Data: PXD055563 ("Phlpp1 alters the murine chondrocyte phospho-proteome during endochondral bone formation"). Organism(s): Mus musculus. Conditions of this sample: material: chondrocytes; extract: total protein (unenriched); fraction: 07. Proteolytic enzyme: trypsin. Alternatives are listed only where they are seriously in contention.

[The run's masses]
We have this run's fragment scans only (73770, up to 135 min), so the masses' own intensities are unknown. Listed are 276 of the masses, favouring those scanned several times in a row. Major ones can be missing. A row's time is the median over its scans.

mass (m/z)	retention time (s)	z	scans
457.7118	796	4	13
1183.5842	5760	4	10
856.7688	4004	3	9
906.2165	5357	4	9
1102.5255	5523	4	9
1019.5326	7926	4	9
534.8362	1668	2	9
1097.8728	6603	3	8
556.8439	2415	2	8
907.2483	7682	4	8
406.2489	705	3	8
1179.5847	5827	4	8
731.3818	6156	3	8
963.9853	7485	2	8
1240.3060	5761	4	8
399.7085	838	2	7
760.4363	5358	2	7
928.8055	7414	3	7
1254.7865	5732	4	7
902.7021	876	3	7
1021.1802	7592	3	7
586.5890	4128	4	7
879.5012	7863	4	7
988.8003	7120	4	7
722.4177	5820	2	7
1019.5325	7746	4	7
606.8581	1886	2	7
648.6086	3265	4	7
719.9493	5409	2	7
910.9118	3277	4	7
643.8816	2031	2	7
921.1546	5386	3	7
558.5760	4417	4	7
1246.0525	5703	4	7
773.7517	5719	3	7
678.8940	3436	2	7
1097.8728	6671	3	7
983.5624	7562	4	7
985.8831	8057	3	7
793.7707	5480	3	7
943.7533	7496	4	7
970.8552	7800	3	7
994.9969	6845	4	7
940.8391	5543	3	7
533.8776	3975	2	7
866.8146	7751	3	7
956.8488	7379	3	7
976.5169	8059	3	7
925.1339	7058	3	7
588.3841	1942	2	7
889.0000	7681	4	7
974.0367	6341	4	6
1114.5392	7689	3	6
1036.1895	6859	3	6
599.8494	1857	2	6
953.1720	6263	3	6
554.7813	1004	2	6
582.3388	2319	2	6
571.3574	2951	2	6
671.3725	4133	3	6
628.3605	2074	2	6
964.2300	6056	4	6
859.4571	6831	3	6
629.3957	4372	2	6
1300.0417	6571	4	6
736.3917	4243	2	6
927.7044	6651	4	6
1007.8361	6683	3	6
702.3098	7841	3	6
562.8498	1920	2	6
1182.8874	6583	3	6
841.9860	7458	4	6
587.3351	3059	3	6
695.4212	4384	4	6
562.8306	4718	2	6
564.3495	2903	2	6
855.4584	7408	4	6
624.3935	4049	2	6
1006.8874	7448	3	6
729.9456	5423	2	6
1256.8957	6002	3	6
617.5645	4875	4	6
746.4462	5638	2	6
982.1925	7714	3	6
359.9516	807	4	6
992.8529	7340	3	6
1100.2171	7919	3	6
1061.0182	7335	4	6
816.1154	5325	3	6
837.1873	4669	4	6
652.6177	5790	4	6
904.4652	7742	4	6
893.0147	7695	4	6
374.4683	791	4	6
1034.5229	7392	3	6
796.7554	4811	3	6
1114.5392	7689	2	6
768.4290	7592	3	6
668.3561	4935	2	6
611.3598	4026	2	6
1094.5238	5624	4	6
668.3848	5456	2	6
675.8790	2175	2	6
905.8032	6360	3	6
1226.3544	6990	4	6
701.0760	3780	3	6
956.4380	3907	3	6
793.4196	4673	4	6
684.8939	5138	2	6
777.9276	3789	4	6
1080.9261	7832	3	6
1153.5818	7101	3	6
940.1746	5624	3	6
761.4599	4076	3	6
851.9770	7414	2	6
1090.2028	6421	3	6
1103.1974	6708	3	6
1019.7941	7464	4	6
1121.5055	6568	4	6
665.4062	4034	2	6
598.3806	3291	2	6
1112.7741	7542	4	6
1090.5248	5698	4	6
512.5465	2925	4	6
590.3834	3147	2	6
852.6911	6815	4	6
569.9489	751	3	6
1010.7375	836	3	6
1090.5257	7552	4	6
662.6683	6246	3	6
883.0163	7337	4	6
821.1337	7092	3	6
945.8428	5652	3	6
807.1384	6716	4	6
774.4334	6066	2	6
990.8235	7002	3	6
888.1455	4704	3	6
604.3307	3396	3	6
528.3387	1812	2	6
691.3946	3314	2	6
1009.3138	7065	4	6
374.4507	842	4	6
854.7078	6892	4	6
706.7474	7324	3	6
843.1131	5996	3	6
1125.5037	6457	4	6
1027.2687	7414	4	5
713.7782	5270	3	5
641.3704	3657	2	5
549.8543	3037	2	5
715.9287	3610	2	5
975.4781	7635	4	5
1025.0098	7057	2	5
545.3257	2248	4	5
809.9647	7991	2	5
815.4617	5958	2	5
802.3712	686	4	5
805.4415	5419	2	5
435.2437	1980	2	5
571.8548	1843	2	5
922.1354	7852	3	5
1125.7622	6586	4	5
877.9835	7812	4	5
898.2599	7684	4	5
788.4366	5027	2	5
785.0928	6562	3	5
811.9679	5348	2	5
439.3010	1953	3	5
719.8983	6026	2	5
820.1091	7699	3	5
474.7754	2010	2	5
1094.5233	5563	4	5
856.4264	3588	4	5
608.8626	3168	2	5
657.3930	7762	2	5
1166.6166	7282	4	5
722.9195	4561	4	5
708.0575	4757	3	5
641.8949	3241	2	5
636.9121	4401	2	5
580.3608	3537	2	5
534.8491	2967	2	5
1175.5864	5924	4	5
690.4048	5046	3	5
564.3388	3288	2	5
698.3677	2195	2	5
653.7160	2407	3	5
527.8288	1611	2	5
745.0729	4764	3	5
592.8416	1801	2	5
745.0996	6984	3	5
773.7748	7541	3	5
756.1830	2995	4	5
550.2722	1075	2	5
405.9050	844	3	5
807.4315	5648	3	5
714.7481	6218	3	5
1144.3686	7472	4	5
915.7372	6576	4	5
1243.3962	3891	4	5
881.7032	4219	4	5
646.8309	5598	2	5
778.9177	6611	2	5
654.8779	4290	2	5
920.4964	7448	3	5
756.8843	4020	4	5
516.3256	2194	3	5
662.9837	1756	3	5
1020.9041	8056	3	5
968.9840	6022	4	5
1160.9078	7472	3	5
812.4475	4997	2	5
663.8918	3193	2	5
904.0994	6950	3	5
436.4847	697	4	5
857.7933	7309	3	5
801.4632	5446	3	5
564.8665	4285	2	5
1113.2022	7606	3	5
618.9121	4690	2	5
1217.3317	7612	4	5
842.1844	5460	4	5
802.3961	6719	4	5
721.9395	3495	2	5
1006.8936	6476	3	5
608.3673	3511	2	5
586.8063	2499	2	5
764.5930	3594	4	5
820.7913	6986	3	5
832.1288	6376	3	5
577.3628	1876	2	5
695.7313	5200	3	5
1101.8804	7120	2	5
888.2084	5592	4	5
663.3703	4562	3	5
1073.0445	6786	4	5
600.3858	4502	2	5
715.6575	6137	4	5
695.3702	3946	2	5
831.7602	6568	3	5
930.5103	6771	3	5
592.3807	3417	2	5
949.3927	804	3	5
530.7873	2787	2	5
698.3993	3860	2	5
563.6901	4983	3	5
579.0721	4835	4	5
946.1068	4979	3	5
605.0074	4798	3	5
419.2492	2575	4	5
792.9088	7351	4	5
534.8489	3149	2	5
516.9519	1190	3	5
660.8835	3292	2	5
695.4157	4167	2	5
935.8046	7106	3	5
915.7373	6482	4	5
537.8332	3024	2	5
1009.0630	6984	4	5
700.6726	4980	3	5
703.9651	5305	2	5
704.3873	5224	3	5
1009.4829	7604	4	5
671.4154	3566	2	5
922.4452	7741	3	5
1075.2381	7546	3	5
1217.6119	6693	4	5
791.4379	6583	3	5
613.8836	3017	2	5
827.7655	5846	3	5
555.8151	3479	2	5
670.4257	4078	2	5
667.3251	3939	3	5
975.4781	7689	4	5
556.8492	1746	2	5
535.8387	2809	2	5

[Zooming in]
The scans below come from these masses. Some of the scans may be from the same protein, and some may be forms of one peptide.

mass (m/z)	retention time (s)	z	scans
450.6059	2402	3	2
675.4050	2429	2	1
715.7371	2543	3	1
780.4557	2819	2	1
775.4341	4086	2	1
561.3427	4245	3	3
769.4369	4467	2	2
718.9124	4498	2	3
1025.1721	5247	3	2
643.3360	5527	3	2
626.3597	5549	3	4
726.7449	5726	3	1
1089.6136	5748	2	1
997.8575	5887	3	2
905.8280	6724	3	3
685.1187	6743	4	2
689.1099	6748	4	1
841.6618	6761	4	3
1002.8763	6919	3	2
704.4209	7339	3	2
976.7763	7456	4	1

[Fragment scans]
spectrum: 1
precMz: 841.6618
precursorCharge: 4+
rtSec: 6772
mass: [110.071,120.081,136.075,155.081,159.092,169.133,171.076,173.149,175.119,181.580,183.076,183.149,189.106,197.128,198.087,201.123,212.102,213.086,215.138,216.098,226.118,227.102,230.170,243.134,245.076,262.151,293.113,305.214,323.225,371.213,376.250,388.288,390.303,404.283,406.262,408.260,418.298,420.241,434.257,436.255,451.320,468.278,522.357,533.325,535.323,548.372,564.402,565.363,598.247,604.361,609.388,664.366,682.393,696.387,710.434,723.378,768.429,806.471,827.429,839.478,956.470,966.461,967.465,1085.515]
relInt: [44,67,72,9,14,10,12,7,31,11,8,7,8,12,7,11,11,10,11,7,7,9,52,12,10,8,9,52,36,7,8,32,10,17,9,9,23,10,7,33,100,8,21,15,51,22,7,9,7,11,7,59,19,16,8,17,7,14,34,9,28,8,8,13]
Best candidate: (+304.21)-MVEYEEAQAYADDNSLLFMETSAK(+304.21) (highly likely, 90%)
Protein: Ras-related protein Rab-5B (Rab5b, P61021)
What each peak is:
451.320 → y1
522.357 → y2
609.388 → y3
710.434 → y4
839.478 → y5
420.241 → y5++
436.255 → b1
535.323 → b2
664.366 → b3
827.429 → b4
956.470 → b5
1085.515 → b6
408.260 → a1
201.123 → int(SL)
293.113 → int(EY)
120.081 → imm. F
136.075 → imm. Y
305.214 → tag ion

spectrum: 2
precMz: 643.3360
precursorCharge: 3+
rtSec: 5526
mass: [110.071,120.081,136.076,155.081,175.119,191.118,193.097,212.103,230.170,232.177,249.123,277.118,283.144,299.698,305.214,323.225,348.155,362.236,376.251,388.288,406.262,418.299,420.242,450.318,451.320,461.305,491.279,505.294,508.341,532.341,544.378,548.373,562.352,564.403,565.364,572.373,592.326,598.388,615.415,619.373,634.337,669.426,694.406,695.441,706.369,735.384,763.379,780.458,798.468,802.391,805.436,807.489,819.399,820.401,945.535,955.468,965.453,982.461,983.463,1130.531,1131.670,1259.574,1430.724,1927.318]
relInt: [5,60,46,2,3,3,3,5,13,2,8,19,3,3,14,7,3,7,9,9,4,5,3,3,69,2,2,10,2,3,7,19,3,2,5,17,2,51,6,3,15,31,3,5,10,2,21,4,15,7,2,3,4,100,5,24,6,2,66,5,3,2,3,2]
Best candidate: (+304.21)-AEEEGYFEAFK(+304.21) (almost certain, 99%)
Protein: Hsp90 co-chaperone Cdc37-like 1 (Cdc37l1, Q9CZP7)
What each peak is:
451.320 → y1
598.388 → y2
299.698 → y2++
669.426 → y3
798.468 → y4
945.535 → y5
376.251 → b1
505.294 → b2
634.337 → b3
763.379 → b4
820.401 → b5
983.463 → b6
1130.531 → b7
1259.574 → b8
780.458 → y4-H2O
802.391 → b5-H2O
965.453 → b6-H2O
735.384 → a4
955.468 → a6
249.123 → int(FE-CO)
277.118 → int(FE)
348.155 → int(FEA)
120.081 → imm. F
136.076 → imm. Y
305.214 → tag ion

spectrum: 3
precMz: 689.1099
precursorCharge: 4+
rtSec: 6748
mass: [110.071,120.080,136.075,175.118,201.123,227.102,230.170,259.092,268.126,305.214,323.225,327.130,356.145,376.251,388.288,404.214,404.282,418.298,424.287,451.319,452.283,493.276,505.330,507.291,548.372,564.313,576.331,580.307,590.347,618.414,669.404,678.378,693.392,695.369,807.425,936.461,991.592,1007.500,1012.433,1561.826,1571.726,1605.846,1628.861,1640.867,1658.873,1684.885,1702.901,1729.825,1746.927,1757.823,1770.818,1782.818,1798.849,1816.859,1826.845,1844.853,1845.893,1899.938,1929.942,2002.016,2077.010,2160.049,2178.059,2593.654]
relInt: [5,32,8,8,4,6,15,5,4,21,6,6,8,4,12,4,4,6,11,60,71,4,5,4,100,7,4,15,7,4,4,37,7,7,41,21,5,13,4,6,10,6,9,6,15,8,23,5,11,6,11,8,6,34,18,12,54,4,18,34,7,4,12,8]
Best candidate: none found

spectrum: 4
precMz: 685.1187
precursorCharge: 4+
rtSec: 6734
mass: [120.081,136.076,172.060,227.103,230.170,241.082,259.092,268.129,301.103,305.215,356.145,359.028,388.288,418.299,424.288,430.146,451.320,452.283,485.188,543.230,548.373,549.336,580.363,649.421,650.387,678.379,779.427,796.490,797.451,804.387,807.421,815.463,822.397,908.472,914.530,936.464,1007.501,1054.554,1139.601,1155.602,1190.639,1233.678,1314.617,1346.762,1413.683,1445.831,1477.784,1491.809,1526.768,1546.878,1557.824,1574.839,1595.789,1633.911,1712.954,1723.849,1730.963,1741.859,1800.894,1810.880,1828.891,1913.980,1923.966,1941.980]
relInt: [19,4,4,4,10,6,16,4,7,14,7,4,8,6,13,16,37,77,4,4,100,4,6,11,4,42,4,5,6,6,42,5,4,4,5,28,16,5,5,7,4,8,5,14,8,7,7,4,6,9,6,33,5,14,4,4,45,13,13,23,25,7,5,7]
Best candidate: unidentified

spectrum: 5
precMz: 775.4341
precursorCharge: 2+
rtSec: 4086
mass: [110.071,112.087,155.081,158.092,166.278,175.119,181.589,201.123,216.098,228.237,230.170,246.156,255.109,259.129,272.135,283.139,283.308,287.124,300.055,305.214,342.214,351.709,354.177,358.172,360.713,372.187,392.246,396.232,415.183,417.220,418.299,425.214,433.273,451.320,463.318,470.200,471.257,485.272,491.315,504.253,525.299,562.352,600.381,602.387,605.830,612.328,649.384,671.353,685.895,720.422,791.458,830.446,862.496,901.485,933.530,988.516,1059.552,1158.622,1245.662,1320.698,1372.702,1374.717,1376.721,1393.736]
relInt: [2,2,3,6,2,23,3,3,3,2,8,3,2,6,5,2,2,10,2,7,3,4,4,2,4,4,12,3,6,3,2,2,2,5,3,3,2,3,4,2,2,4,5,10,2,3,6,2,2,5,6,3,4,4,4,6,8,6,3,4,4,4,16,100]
Best candidate: (+304.21)-SVASAAAALSQNR (almost certain, 99%)
Protein: Dolichyl-diphosphooligosaccharide--protein glycosyltransferase subunit 2 (Rpn2, Q9DBG6)
What each peak is:
175.119 → y1
417.220 → y3
504.253 → y4
830.446 → y8
901.485 → y9
988.516 → y10
1059.552 → y11
1158.622 → y12
392.246 → b1
491.315 → b2
562.352 → b3
649.384 → b4
720.422 → b5
791.458 → b6
862.496 → b7
933.530 → b8
158.092 → y1-NH3
272.135 → y2-NH3
671.353 → y6-NH3
463.318 → a2
112.087 → imm. R-NH3
305.214 → tag ion

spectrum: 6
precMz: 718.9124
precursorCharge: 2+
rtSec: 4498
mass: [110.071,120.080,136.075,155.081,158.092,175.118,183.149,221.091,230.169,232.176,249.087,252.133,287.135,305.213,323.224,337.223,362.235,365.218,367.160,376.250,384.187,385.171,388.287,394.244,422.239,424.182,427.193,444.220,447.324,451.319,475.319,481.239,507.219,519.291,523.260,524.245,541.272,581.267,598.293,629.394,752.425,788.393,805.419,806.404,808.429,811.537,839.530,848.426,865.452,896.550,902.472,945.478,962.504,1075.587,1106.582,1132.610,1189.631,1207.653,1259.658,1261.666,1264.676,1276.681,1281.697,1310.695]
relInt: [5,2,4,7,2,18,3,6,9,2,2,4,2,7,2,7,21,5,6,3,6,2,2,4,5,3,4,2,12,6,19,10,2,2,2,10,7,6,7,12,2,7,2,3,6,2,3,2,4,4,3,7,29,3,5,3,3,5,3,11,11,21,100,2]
Best candidate: (+304.21)-GLPGPLGPPGDR (almost certain, 99%)
Protein: Collagen, type IX, alpha 3 (Col9a3, A2ACT7)
What each peak is:
175.118 → y1
444.220 → y4
541.272 → y5
598.293 → y6
808.429 → y8
865.452 → y9
962.504 → y10
1075.587 → y11
362.235 → b1
475.319 → b2
629.394 → b4
839.530 → b6
896.550 → b7
158.092 → y1-NH3
427.193 → y4-NH3
523.260 → y5-H2O
524.245 → y5-NH3
581.267 → y6-NH3
848.426 → y9-NH3
945.478 → y10-NH3
447.324 → a2
811.537 → a6
252.133 → int(PGP)
365.218 → int(LPGP)
367.160 → int(PPGD)
422.239 → int(PGPLG)
519.291 → int(PGPLGP)
305.213 → tag ion

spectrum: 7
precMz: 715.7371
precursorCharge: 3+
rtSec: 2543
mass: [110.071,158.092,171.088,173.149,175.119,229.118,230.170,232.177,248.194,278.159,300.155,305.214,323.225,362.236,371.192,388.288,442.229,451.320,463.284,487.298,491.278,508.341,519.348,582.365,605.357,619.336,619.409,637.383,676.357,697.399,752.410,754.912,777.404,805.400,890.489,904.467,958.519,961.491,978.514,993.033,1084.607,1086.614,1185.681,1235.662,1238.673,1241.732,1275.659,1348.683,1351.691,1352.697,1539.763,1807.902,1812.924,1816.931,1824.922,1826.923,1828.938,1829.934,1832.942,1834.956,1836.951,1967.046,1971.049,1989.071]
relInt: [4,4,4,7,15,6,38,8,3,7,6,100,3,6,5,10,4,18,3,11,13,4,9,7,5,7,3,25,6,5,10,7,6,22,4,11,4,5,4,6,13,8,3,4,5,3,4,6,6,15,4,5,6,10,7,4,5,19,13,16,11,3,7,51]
Best candidate: (+304.21)-GEQGEVGK(+304.21)DGEK(+304.21) (almost certain, 99%)
Protein: Collagen, type IX, alpha 3 (Col9a3, A2ACT7)
What each peak is:
451.320 → y1
637.383 → y3
752.410 → y4
1241.732 → y6
362.236 → b1
491.278 → b2
619.336 → b3
676.357 → b4
805.400 → b5
904.467 → b6
961.491 → b7
697.399 → b8++
754.912 → b9++
463.284 → a2
777.404 → a5
605.357 → int(GK(+304.21)D)
305.214 → tag ion

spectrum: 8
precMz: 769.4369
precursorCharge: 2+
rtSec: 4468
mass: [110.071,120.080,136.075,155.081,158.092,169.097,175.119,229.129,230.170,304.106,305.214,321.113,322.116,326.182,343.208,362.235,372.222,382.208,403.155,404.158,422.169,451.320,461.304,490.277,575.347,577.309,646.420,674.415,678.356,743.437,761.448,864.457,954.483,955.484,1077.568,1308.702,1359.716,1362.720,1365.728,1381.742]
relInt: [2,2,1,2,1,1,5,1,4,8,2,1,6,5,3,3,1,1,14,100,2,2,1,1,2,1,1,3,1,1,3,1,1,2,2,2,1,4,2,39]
Best candidate: (+304.21)-GVGGVSVTSFPAR (almost certain, 99%)
Protein: NIF3-like protein 1 (Nif3l1, Q9EQ80)
What each peak is:
175.119 → y1
343.208 → y3
490.277 → y4
577.309 → y5
678.356 → y6
864.457 → y8
1077.568 → y11
362.235 → b1
461.304 → b2
575.347 → b4
674.415 → b5
761.448 → b6
158.092 → y1-NH3
229.129 → y2-NH3
326.182 → y3-NH3
743.437 → b6-H2O
646.420 → a5
120.080 → imm. F
305.214 → tag ion

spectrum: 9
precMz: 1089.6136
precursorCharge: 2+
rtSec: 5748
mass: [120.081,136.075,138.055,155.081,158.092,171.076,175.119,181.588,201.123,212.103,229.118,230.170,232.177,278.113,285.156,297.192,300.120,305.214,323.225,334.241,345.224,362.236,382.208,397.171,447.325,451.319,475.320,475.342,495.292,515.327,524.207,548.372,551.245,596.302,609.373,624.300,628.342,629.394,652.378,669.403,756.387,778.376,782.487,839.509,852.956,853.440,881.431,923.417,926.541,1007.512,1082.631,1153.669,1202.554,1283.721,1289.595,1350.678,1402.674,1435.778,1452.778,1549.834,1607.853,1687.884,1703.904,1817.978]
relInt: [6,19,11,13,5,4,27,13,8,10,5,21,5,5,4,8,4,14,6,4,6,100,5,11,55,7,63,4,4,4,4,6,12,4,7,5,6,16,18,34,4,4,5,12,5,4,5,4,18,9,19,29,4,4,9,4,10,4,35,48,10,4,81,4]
Best candidate: (+304.21)-GLPGPP(+15.99)GEAGVSGLPGGIGLR (more likely than not, 70%)
Protein: Collagen, type IX, alpha 3 (Col9a3, A2ACT7), if the peptide is right
What each peak is:
175.119 → y1
345.224 → y3
515.327 → y5
669.403 → y7
782.487 → y8
926.541 → y10
1082.631 → y12
1153.669 → y13
1452.778 → y16
1549.834 → y17
1703.904 → y19
362.236 → b1
475.320 → b2
629.394 → b4
158.092 → y1-NH3
652.378 → y7-NH3
334.241 → a1
447.325 → a2
155.081 → int(PG)
171.076 → int(P(+15.99)G)
212.103 → int(PGG)
285.156 → int(GGIG)
300.120 → int(P(+15.99)GE)
382.208 → int(PGGIG)
397.171 → int(PP(+15.99)GE)
495.292 → int(PGGIGL)
551.245 → int(PGPP(+15.99)GE)
305.214 → tag ion

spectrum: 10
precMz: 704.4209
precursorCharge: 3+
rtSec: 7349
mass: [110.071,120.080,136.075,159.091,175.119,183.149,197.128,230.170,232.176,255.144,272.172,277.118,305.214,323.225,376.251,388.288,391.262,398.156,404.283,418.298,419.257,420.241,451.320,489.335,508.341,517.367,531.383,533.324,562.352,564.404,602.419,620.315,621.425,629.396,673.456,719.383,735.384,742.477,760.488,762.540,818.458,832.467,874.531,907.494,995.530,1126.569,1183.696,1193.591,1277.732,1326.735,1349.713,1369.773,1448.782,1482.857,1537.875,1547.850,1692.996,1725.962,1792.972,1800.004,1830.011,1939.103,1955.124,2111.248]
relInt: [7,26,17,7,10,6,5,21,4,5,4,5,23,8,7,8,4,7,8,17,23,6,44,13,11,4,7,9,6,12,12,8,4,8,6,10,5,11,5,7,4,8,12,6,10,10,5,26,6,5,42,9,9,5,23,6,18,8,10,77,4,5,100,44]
Best candidate: (+304.21)-NPILWNVADVVIK(+304.21) with a sodium ion in place of a proton (+21.982 Da); the site is not settled (highly likely, 90%)
Protein: Dolichyl-diphosphooligosaccharide--protein glycosyltransferase subunit 2 (Rpn2, Q9DBG6)
What each peak is:
451.320 → y1
564.404 → y2
762.540 → y4
1183.696 → y8
1369.773 → y9
1482.857 → y10
1692.996 → y12
419.257 → b1
629.396 → b3
742.477 → b4
1349.713 → b9
1448.782 → b10
1547.850 → b11
391.262 → a1
2111.248 → precursor
159.091 → imm. W
305.214 → tag ion

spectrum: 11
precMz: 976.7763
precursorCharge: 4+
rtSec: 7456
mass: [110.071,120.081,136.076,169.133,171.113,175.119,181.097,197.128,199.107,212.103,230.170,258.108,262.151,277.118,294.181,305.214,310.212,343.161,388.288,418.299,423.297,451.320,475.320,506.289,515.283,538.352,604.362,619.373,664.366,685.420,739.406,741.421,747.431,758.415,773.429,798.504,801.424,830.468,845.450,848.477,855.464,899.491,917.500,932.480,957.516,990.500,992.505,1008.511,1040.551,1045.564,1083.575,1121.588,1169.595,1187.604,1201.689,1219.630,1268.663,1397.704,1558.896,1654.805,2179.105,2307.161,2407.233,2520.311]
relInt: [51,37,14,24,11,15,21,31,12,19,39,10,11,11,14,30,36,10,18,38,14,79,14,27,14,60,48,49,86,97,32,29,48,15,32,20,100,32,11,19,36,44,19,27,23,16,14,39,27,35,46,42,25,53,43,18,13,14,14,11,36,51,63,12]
Best candidate: (+304.21)-LMDHVGTEPSMK(+304.21)EDQVIQLMNTIFSK(+304.21) (highly likely, 90%)
Protein: Dolichyl-diphosphooligosaccharide--protein glycosyltransferase subunit 2 (Rpn2, Q9DBG6)
What each peak is:
451.320 → y1
538.352 → y2
685.420 → y3
798.504 → y4
1201.689 → y15++
418.299 → b1
664.366 → b3
801.424 → b4
957.516 → b6
1187.604 → b8
2179.105 → b14
2307.161 → b15
741.421 → y10-NH3++
1040.551 → b7-H2O
1169.595 → b8-H2O
773.429 → a4
343.161 → int(DQV)
992.505 → int(PSMK(+304.21)ED)
110.071 → imm. H
120.081 → imm. F
305.214 → tag ion

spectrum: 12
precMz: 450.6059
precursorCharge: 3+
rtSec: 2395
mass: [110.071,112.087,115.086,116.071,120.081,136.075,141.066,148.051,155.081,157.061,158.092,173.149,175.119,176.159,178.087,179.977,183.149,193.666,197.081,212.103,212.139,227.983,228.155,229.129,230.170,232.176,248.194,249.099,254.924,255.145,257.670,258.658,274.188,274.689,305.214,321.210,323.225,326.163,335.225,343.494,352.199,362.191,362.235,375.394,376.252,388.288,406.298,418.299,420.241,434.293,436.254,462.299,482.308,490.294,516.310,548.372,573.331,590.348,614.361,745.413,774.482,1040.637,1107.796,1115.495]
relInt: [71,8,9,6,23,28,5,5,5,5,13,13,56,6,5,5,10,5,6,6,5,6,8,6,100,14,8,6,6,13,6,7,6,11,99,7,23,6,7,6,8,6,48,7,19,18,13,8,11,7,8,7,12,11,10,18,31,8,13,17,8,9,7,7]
Best candidate: (+304.21)-GPGGATGPK(+304.21) (highly likely, 90%)
Protein: Collagen, type IX, alpha 3 (Col9a3, A2ACT7)
What each peak is:
548.372 → y2
274.689 → y2++
362.235 → b1
516.310 → b3
573.331 → b4
745.413 → b6
434.293 → y1-NH3
305.214 → tag ion

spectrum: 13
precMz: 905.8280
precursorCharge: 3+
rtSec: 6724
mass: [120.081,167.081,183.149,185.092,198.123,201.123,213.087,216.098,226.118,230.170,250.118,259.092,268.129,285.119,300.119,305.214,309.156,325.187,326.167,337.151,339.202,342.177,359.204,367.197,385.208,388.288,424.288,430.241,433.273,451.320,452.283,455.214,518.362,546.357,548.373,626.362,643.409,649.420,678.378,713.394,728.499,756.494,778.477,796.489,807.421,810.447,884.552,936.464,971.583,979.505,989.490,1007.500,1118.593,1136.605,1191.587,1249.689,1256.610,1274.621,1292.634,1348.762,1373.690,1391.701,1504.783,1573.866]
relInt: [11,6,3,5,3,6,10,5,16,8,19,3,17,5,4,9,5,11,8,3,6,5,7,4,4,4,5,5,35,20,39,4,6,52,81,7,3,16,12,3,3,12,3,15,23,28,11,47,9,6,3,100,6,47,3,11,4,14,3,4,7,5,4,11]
Best candidate: (+304.21)-FPEEEAPSTVLSQSLFTPK(+304.21) (almost certain, 99%)
Protein: Dolichyl-diphosphooligosaccharide--protein glycosyltransferase subunit 2 (Rpn2, Q9DBG6)
What each peak is:
451.320 → y1
548.373 → y2
649.420 → y3
796.489 → y4
452.283 → b1
678.378 → b3
807.421 → b4
936.464 → b5
1007.500 → b6
1191.587 → b8
1292.634 → b9
1391.701 → b10
1504.783 → b11
778.477 → y4-H2O
989.490 → b6-H2O
1274.621 → b9-H2O
1373.690 → b10-H2O
424.288 → a1
979.505 → a6
167.081 → int(PS-H2O)
185.092 → int(PS)
201.123 → int(TV)
216.098 → int(SQ)
259.092 → int(EE)
385.208 → int(PSTV)
120.081 → imm. F
305.214 → tag ion

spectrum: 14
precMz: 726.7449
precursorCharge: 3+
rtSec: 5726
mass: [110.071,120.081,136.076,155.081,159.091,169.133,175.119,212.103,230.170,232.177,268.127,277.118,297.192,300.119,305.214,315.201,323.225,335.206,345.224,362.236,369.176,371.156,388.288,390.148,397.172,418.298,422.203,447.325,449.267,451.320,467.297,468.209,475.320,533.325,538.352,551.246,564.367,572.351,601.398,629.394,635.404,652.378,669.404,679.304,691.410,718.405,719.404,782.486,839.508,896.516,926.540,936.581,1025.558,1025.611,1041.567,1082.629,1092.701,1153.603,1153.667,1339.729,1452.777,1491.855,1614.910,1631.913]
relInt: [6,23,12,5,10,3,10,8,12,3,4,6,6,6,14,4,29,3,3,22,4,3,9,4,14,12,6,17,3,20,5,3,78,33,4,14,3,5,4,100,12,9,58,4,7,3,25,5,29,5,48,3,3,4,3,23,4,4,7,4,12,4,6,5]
Best candidate: (+304.21)-GLPGPP(+15.99)GEAGVSGLPGGIGLR (more likely than not, 75%)
Protein: Collagen, type IX, alpha 3 (Col9a3, A2ACT7), if the peptide is right
What each peak is:
175.119 → y1
345.224 → y3
572.351 → y6
669.404 → y7
335.206 → y7++
782.486 → y8
926.540 → y10
1025.611 → y11
1082.629 → y12
1153.667 → y13
1452.777 → y16
362.236 → b1
475.320 → b2
629.394 → b4
896.516 → b7
1025.558 → b8
652.378 → y7-NH3
447.325 → a2
601.398 → a4
155.081 → int(PG)
212.103 → int(PGG)
268.127 → int(GPP(+15.99))
300.119 → int(P(+15.99)GE)
371.156 → int(P(+15.99)GEA)
397.172 → int(PP(+15.99)GE)
422.203 → int(PGPP(+15.99)G)
468.209 → int(PP(+15.99)GEA)
551.246 → int(PGPP(+15.99)GE)
305.214 → tag ion

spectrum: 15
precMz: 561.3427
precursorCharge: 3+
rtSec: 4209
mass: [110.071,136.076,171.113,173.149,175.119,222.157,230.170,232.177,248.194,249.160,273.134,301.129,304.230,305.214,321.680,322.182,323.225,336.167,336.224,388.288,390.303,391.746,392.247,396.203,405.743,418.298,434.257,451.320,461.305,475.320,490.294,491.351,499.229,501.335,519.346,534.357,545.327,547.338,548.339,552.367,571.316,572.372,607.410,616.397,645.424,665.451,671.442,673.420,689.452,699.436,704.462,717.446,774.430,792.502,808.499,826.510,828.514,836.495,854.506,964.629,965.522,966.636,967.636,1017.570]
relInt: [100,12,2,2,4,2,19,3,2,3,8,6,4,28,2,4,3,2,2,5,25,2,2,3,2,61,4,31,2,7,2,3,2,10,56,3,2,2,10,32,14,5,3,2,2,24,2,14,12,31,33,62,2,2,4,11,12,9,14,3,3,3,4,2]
Best candidate: (+304.21)-LTPTHYLTK(+304.21) (almost certain, 99%)
Protein: Dolichyl-diphosphooligosaccharide--protein glycosyltransferase subunit 2 (Rpn2, Q9DBG6)
What each peak is:
451.320 → y1
552.367 → y2
665.451 → y3
828.514 → y4
418.298 → b1
519.346 → b2
616.397 → b3
717.446 → b4
854.506 → b5
1017.570 → b6
534.357 → y2-H2O
501.335 → b2-H2O
699.436 → b4-H2O
836.495 → b5-H2O
390.303 → a1
491.351 → a2
689.452 → a4
826.510 → a5
273.134 → int(HY-CO)
301.129 → int(HY)
336.167 → int(PTH)
499.229 → int(PTHY)
110.071 → imm. H
136.076 → imm. Y
305.214 → tag ion

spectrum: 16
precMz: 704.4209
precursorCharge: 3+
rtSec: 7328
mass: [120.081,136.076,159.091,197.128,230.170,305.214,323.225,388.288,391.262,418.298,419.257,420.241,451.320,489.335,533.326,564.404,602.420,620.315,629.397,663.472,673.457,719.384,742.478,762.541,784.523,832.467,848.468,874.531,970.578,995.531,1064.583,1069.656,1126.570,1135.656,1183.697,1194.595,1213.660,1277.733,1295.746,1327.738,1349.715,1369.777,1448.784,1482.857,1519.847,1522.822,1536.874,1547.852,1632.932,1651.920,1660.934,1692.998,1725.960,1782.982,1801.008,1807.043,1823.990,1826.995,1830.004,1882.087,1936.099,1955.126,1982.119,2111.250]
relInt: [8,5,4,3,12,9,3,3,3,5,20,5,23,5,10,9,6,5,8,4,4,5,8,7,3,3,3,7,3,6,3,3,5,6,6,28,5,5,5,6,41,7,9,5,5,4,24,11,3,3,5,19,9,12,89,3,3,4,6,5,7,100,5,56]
The same precursor as scan 10 and at about the same time. Recurring here: scan 10's b11, y1, y2, y4, y8, y9, y10 and y12.
Best candidate: (+304.21)-NPILWNVADVVIK(+304.21) with a sodium ion in place of a proton (+21.982 Da); the site is not settled (highly likely, 90%)
Protein: Dolichyl-diphosphooligosaccharide--protein glycosyltransferase subunit 2 (Rpn2, Q9DBG6)
What each peak is:
451.320 → y1
564.404 → y2
663.472 → y3
762.541 → y4
970.578 → y6
1069.656 → y7
1183.697 → y8
1369.777 → y9
1482.857 → y10
1692.998 → y12
419.257 → b1
629.397 → b3
742.478 → b4
1349.715 → b9
1448.784 → b10
1547.852 → b11
1660.934 → b12
391.262 → a1
1632.932 → a12
2111.250 → precursor
159.091 → imm. W
305.214 → tag ion

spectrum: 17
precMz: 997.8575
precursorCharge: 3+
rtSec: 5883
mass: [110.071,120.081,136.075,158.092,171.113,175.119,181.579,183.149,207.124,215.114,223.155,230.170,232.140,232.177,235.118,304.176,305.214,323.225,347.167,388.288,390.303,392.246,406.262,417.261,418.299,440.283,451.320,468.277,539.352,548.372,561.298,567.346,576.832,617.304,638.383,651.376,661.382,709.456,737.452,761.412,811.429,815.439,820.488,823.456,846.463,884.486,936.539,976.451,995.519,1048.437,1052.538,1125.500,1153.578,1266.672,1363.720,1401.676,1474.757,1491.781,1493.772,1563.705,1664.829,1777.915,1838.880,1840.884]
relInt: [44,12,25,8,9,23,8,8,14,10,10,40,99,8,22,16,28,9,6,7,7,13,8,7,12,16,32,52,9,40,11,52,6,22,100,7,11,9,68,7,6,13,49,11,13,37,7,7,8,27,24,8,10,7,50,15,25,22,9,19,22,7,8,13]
Best candidate: (+304.21)-YVAVM(+15.99)PPHIGDQPLTGAYTVTLDGR (almost certain, 99%)
Protein: Flavin reductase (NADPH) (Blvrb, Q923D2)
What each peak is:
175.119 → y1
232.140 → y2
347.167 → y3
561.298 → y5
761.412 → y7
995.519 → y9
1052.538 → y10
1153.578 → y11
1266.672 → y12
1363.720 → y13
1491.781 → y14
468.277 → b1
567.346 → b2
638.383 → b3
737.452 → b4
884.486 → b5
158.092 → y1-NH3
215.114 → y2-NH3
1474.757 → y14-NH3
820.488 → b5-CH4SO
440.283 → a1
539.352 → a2
709.456 → a4
171.113 → int(VA)
207.124 → int(PH-CO)
235.118 → int(PH)
617.304 → int(PPHIGD)
110.071 → imm. H
136.075 → imm. Y
305.214 → tag ion

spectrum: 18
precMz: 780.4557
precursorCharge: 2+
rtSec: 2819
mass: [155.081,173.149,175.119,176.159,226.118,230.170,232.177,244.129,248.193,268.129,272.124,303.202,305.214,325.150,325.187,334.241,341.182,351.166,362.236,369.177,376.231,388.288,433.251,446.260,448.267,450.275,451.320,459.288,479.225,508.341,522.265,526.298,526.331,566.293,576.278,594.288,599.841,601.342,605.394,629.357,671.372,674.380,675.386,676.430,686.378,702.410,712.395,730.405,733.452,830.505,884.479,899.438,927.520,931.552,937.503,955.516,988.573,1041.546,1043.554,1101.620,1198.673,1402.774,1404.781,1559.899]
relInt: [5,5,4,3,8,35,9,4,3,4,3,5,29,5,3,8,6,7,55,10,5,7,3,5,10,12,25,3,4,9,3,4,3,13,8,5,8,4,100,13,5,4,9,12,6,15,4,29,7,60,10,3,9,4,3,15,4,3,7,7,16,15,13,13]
Best candidate: (+304.21)-GPP(+15.99)GTPGAPGK(+304.21) (highly likely, 90%)
Protein: Collagen, type IX, alpha 3 (Col9a3, A2ACT7)
What each peak is:
451.320 → y1
508.341 → y2
605.394 → y3
676.430 → y4
733.452 → y5
830.505 → y6
931.552 → y7
988.573 → y8
1101.620 → y9
1198.673 → y10
599.841 → y10++
362.236 → b1
459.288 → b2
629.357 → b4
730.405 → b5
884.479 → b7
955.516 → b8
712.395 → b5-H2O
937.503 → b8-H2O
334.241 → a1
702.410 → a5
927.520 → a8
1559.899 → precursor
155.081 → int(PG)
226.118 → int(PGA)
268.129 → int(PP(+15.99)G)
272.124 → int(P(+15.99)GT)
369.177 → int(PP(+15.99)GT)
305.214 → tag ion

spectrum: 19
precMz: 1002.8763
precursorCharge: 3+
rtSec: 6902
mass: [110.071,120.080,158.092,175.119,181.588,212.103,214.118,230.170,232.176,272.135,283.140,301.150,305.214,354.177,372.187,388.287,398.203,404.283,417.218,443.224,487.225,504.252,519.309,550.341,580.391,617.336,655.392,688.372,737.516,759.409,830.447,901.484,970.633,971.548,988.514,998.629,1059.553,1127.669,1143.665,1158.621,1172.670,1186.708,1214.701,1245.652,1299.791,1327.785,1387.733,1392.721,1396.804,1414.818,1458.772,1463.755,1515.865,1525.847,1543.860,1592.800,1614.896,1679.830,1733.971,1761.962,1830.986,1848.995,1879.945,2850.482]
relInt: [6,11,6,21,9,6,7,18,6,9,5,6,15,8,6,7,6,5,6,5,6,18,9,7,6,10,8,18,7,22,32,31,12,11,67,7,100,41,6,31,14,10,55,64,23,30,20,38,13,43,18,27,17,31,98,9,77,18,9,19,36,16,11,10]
Relative to scan 5, this peptide measures about 1456.75 Da heavier. Shared peaks include scan 5's y1, y3, y4, y8, y9, y10, y11 and y12. Moved by the same mass: that scan's b1 to 1848.995 (b11 here).
Best candidate: (+304.21)-K(+304.21)NFESLSEAFSVASAAAALSQNR (almost certain, 99%)
Protein: Dolichyl-diphosphooligosaccharide--protein glycosyltransferase subunit 2 (Rpn2, Q9DBG6)
What each peak is:
175.119 → y1
417.218 → y3
504.252 → y4
617.336 → y5
688.372 → y6
759.409 → y7
830.447 → y8
901.484 → y9
988.514 → y10
1059.553 → y11
1158.621 → y12
1245.652 → y13
1392.721 → y14
1463.755 → y15
1592.800 → y16
1679.830 → y17
1879.945 → y19
737.516 → b1
998.629 → b3
1127.669 → b4
1214.701 → b5
1327.785 → b6
1414.818 → b7
1543.860 → b8
1614.896 → b9
1761.962 → b10
1848.995 → b11
158.092 → y1-NH3
272.135 → y2-NH3
487.225 → y4-NH3
655.392 → b6-H2O++
1396.804 → b7-H2O
1525.847 → b8-H2O
1830.986 → b11-H2O
970.633 → a3
1186.708 → a5
1299.791 → a6
1515.865 → a8
1733.971 → a10
214.118 → int(AAA)
301.150 → int(ASAA)
443.224 → int(LSQN)
120.080 → imm. F
305.214 → tag ion

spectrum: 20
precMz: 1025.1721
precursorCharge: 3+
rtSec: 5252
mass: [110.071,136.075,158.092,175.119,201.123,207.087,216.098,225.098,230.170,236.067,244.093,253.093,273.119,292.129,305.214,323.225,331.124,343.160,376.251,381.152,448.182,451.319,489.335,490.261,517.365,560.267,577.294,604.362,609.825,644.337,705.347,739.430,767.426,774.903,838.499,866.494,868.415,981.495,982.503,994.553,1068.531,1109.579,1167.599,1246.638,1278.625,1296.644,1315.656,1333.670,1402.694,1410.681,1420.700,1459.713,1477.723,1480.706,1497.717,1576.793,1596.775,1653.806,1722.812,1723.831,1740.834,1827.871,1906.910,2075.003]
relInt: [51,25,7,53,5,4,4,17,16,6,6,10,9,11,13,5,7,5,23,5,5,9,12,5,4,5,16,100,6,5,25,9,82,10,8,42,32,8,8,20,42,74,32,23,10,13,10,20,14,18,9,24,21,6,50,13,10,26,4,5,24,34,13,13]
Best candidate: (+304.21)-ALDYVQDHSSGVSNEVSIYQSSIDR (almost certain, 99%)
Protein: Isoform 5 of Sorbin and SH3 domain-containing protein 2 (Sorbs2, Q3UTJ2-5) (or a close relative)
What each peak is:
175.119 → y1
490.261 → y4
577.294 → y5
705.347 → y6
868.415 → y7
981.495 → y8
1068.531 → y9
1167.599 → y10
1296.644 → y11
1410.681 → y12
1497.717 → y13
1596.775 → y14
1653.806 → y15
1740.834 → y16
1827.871 → y17
376.251 → b1
489.335 → b2
604.362 → b3
767.426 → b4
866.494 → b5
994.553 → b6
1109.579 → b7
1246.638 → b8
1333.670 → b9
1420.700 → b10
1477.723 → b11
1576.793 → b12
1906.910 → b15
158.092 → y1-NH3
273.119 → y2-NH3
560.267 → y5-NH3
1278.625 → y11-H2O
1315.656 → b9-H2O
1402.694 → b10-H2O
1459.713 → b11-H2O
2075.003 → b17-H2O
739.430 → a4
838.499 → a5
201.123 → int(SI)
207.087 → int(HS-H2O)
216.098 → int(QS)
225.098 → int(HS)
244.093 → int(QD)
253.093 → int(DH)
292.129 → int(YQ)
331.124 → int(SNE)
343.160 → int(VQD)
381.152 → int(QDH)
110.071 → imm. H
136.075 → imm. Y
305.214 → tag ion
982.503 → y8 isotope

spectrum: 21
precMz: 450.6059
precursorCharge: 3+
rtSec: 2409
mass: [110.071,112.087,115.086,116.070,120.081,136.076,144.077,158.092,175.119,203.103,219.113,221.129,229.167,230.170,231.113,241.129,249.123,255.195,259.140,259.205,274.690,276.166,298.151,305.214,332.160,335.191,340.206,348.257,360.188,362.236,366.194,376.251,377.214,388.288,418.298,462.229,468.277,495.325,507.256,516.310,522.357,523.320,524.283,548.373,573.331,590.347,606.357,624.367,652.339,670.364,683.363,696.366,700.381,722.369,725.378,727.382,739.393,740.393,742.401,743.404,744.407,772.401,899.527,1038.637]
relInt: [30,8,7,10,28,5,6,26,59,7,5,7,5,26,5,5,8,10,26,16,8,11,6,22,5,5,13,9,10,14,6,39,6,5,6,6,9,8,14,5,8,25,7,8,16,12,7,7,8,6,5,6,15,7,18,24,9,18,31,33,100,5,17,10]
Same precursor as scan 12 and at about the same time. Shared peaks include that scan's b1, b3, b4, y2 and y2++.
Best candidate: (+304.21)-GPGGATGPK(+304.21) (highly likely, 90%)
Protein: Collagen, type IX, alpha 3 (Col9a3, A2ACT7)
What each peak is:
548.373 → y2
274.690 → y2++
362.236 → b1
516.310 → b3
573.331 → b4
305.214 → tag ion

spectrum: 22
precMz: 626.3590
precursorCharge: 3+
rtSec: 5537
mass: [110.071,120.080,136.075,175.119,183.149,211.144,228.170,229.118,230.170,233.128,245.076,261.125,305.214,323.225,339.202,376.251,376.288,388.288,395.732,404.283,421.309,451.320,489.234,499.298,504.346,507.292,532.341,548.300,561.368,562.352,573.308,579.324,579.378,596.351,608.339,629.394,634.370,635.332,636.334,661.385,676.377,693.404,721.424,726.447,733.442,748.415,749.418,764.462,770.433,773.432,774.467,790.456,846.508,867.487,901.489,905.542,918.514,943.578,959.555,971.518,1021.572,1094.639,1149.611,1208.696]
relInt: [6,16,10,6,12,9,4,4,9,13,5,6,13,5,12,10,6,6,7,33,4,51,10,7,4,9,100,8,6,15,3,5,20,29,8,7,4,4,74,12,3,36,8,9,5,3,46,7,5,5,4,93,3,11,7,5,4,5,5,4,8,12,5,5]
Best candidate: (+304.21)-AMEIPLQPPPPVQR (almost certain, 99%)
Protein: Golgi reassembly-stacking protein 1 (Gorasp1, Q91X51)
What each peak is:
175.119 → y1
499.298 → y4
596.351 → y5
693.404 → y6
790.456 → y7
395.732 → y7++
918.514 → y8
376.251 → b1
507.292 → b2
636.334 → b3
749.418 → b4
959.555 → b6
579.324 → y5-NH3
676.377 → y6-NH3
773.432 → y7-NH3
901.489 → y8-NH3
608.339 → a3
721.424 → a4
183.149 → int(IP-CO)
211.144 → int(IP)
339.202 → int(PLQ)
305.214 → tag ion

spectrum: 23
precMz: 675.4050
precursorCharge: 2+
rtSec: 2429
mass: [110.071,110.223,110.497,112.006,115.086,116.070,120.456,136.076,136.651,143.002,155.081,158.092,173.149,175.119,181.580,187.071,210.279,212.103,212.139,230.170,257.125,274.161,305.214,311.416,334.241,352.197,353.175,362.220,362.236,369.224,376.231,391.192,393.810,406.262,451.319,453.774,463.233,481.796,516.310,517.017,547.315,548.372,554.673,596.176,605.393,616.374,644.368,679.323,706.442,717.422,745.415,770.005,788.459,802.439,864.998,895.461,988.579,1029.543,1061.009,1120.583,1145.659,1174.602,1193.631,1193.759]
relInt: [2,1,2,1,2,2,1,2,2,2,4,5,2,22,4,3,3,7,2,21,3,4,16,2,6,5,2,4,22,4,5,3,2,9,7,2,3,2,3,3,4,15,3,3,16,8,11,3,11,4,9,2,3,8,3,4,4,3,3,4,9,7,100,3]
Same neutral mass as scan 12, at another charge. Shared peaks include that scan's b1, b3, b6 and y2.
Best candidate: (+304.21)-GPGGATGPK(+304.21) (almost certain, 99%)
Protein: Collagen, type IX, alpha 3 (Col9a3, A2ACT7)
What each peak is:
451.319 → y1
548.372 → y2
605.393 → y3
706.442 → y4
988.579 → y8
362.236 → b1
516.310 → b3
644.368 → b5
745.415 → b6
802.439 → b7
334.241 → a1
616.374 → a5
717.422 → a6
212.103 → int(PGG)
305.214 → tag ion

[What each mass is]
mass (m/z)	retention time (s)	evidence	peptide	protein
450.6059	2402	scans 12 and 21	(+304.21)-GPGGATGPK(+304.21)	Col9a3
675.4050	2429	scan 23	(+304.21)-GPGGATGPK(+304.21)	Col9a3
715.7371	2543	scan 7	(+304.21)-GEQGEVGK(+304.21)DGEK(+304.21)	Col9a3
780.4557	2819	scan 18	(+304.21)-GPP(+15.99)GTPGAPGK(+304.21)	Col9a3
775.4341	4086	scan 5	(+304.21)-SVASAAAALSQNR	Rpn2
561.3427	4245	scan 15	(+304.21)-LTPTHYLTK(+304.21)	Rpn2
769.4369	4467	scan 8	(+304.21)-GVGGVSVTSFPAR	Nif3l1
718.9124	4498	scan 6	(+304.21)-GLPGPLGPPGDR	Col9a3
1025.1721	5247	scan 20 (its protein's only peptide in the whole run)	(+304.21)-ALDYVQDHSSGVSNEVSIYQSSIDR	Sorbs2 (or a close relative) (rests on one peptide)
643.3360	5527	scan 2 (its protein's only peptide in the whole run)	(+304.21)-AEEEGYFEAFK(+304.21)	Cdc37l1 (rests on one peptide)
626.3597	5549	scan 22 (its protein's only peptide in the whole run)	(+304.21)-AMEIPLQPPPPVQR	Gorasp1 (rests on one peptide)
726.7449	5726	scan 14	(+304.21)-GLPGPP(+15.99)GEAGVSGLPGGIGLR (uncertain)	Col9a3, if the peptide is right
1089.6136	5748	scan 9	(+304.21)-GLPGPP(+15.99)GEAGVSGLPGGIGLR (uncertain)	Col9a3, if the peptide is right
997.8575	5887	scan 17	(+304.21)-YVAVM(+15.99)PPHIGDQPLTGAYTVTLDGR	Blvrb
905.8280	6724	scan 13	(+304.21)-FPEEEAPSTVLSQSLFTPK(+304.21)	Rpn2
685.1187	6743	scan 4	unassigned	-
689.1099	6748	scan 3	unassigned	-
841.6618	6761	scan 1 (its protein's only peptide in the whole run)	(+304.21)-MVEYEEAQAYADDNSLLFMETSAK(+304.21)	Rab5b (rests on one peptide)
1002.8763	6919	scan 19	(+304.21)-K(+304.21)NFESLSEAFSVASAAAALSQNR	Rpn2
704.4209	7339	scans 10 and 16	(+304.21)-NPILWNVADVVIK(+304.21) plus a sodium ion in place of a proton (+21.982 Da), site not determined	Rpn2
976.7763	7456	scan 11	(+304.21)-LMDHVGTEPSMK(+304.21)EDQVIQLMNTIFSK(+304.21)	Rpn2

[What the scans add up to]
- Scans 5, 10, 11, 13, 15, 16 and 19: 6 peptides of Dolichyl-diphosphooligosaccharide--protein glycosyltransferase subunit 2 (Rpn2, Q9DBG6). These scans cover residues 23-31, 218-266 and 492-523 of its 631 residues.
- Scans 6, 7, 12, 18, 21 and 23: 4 peptides of Collagen, type IX, alpha 3 (Col9a3, A2ACT7). These scans cover residues 195-206, 231-242, 249-259 and 426-434 of its 680 residues. Scans 9 and 14 may belong here too.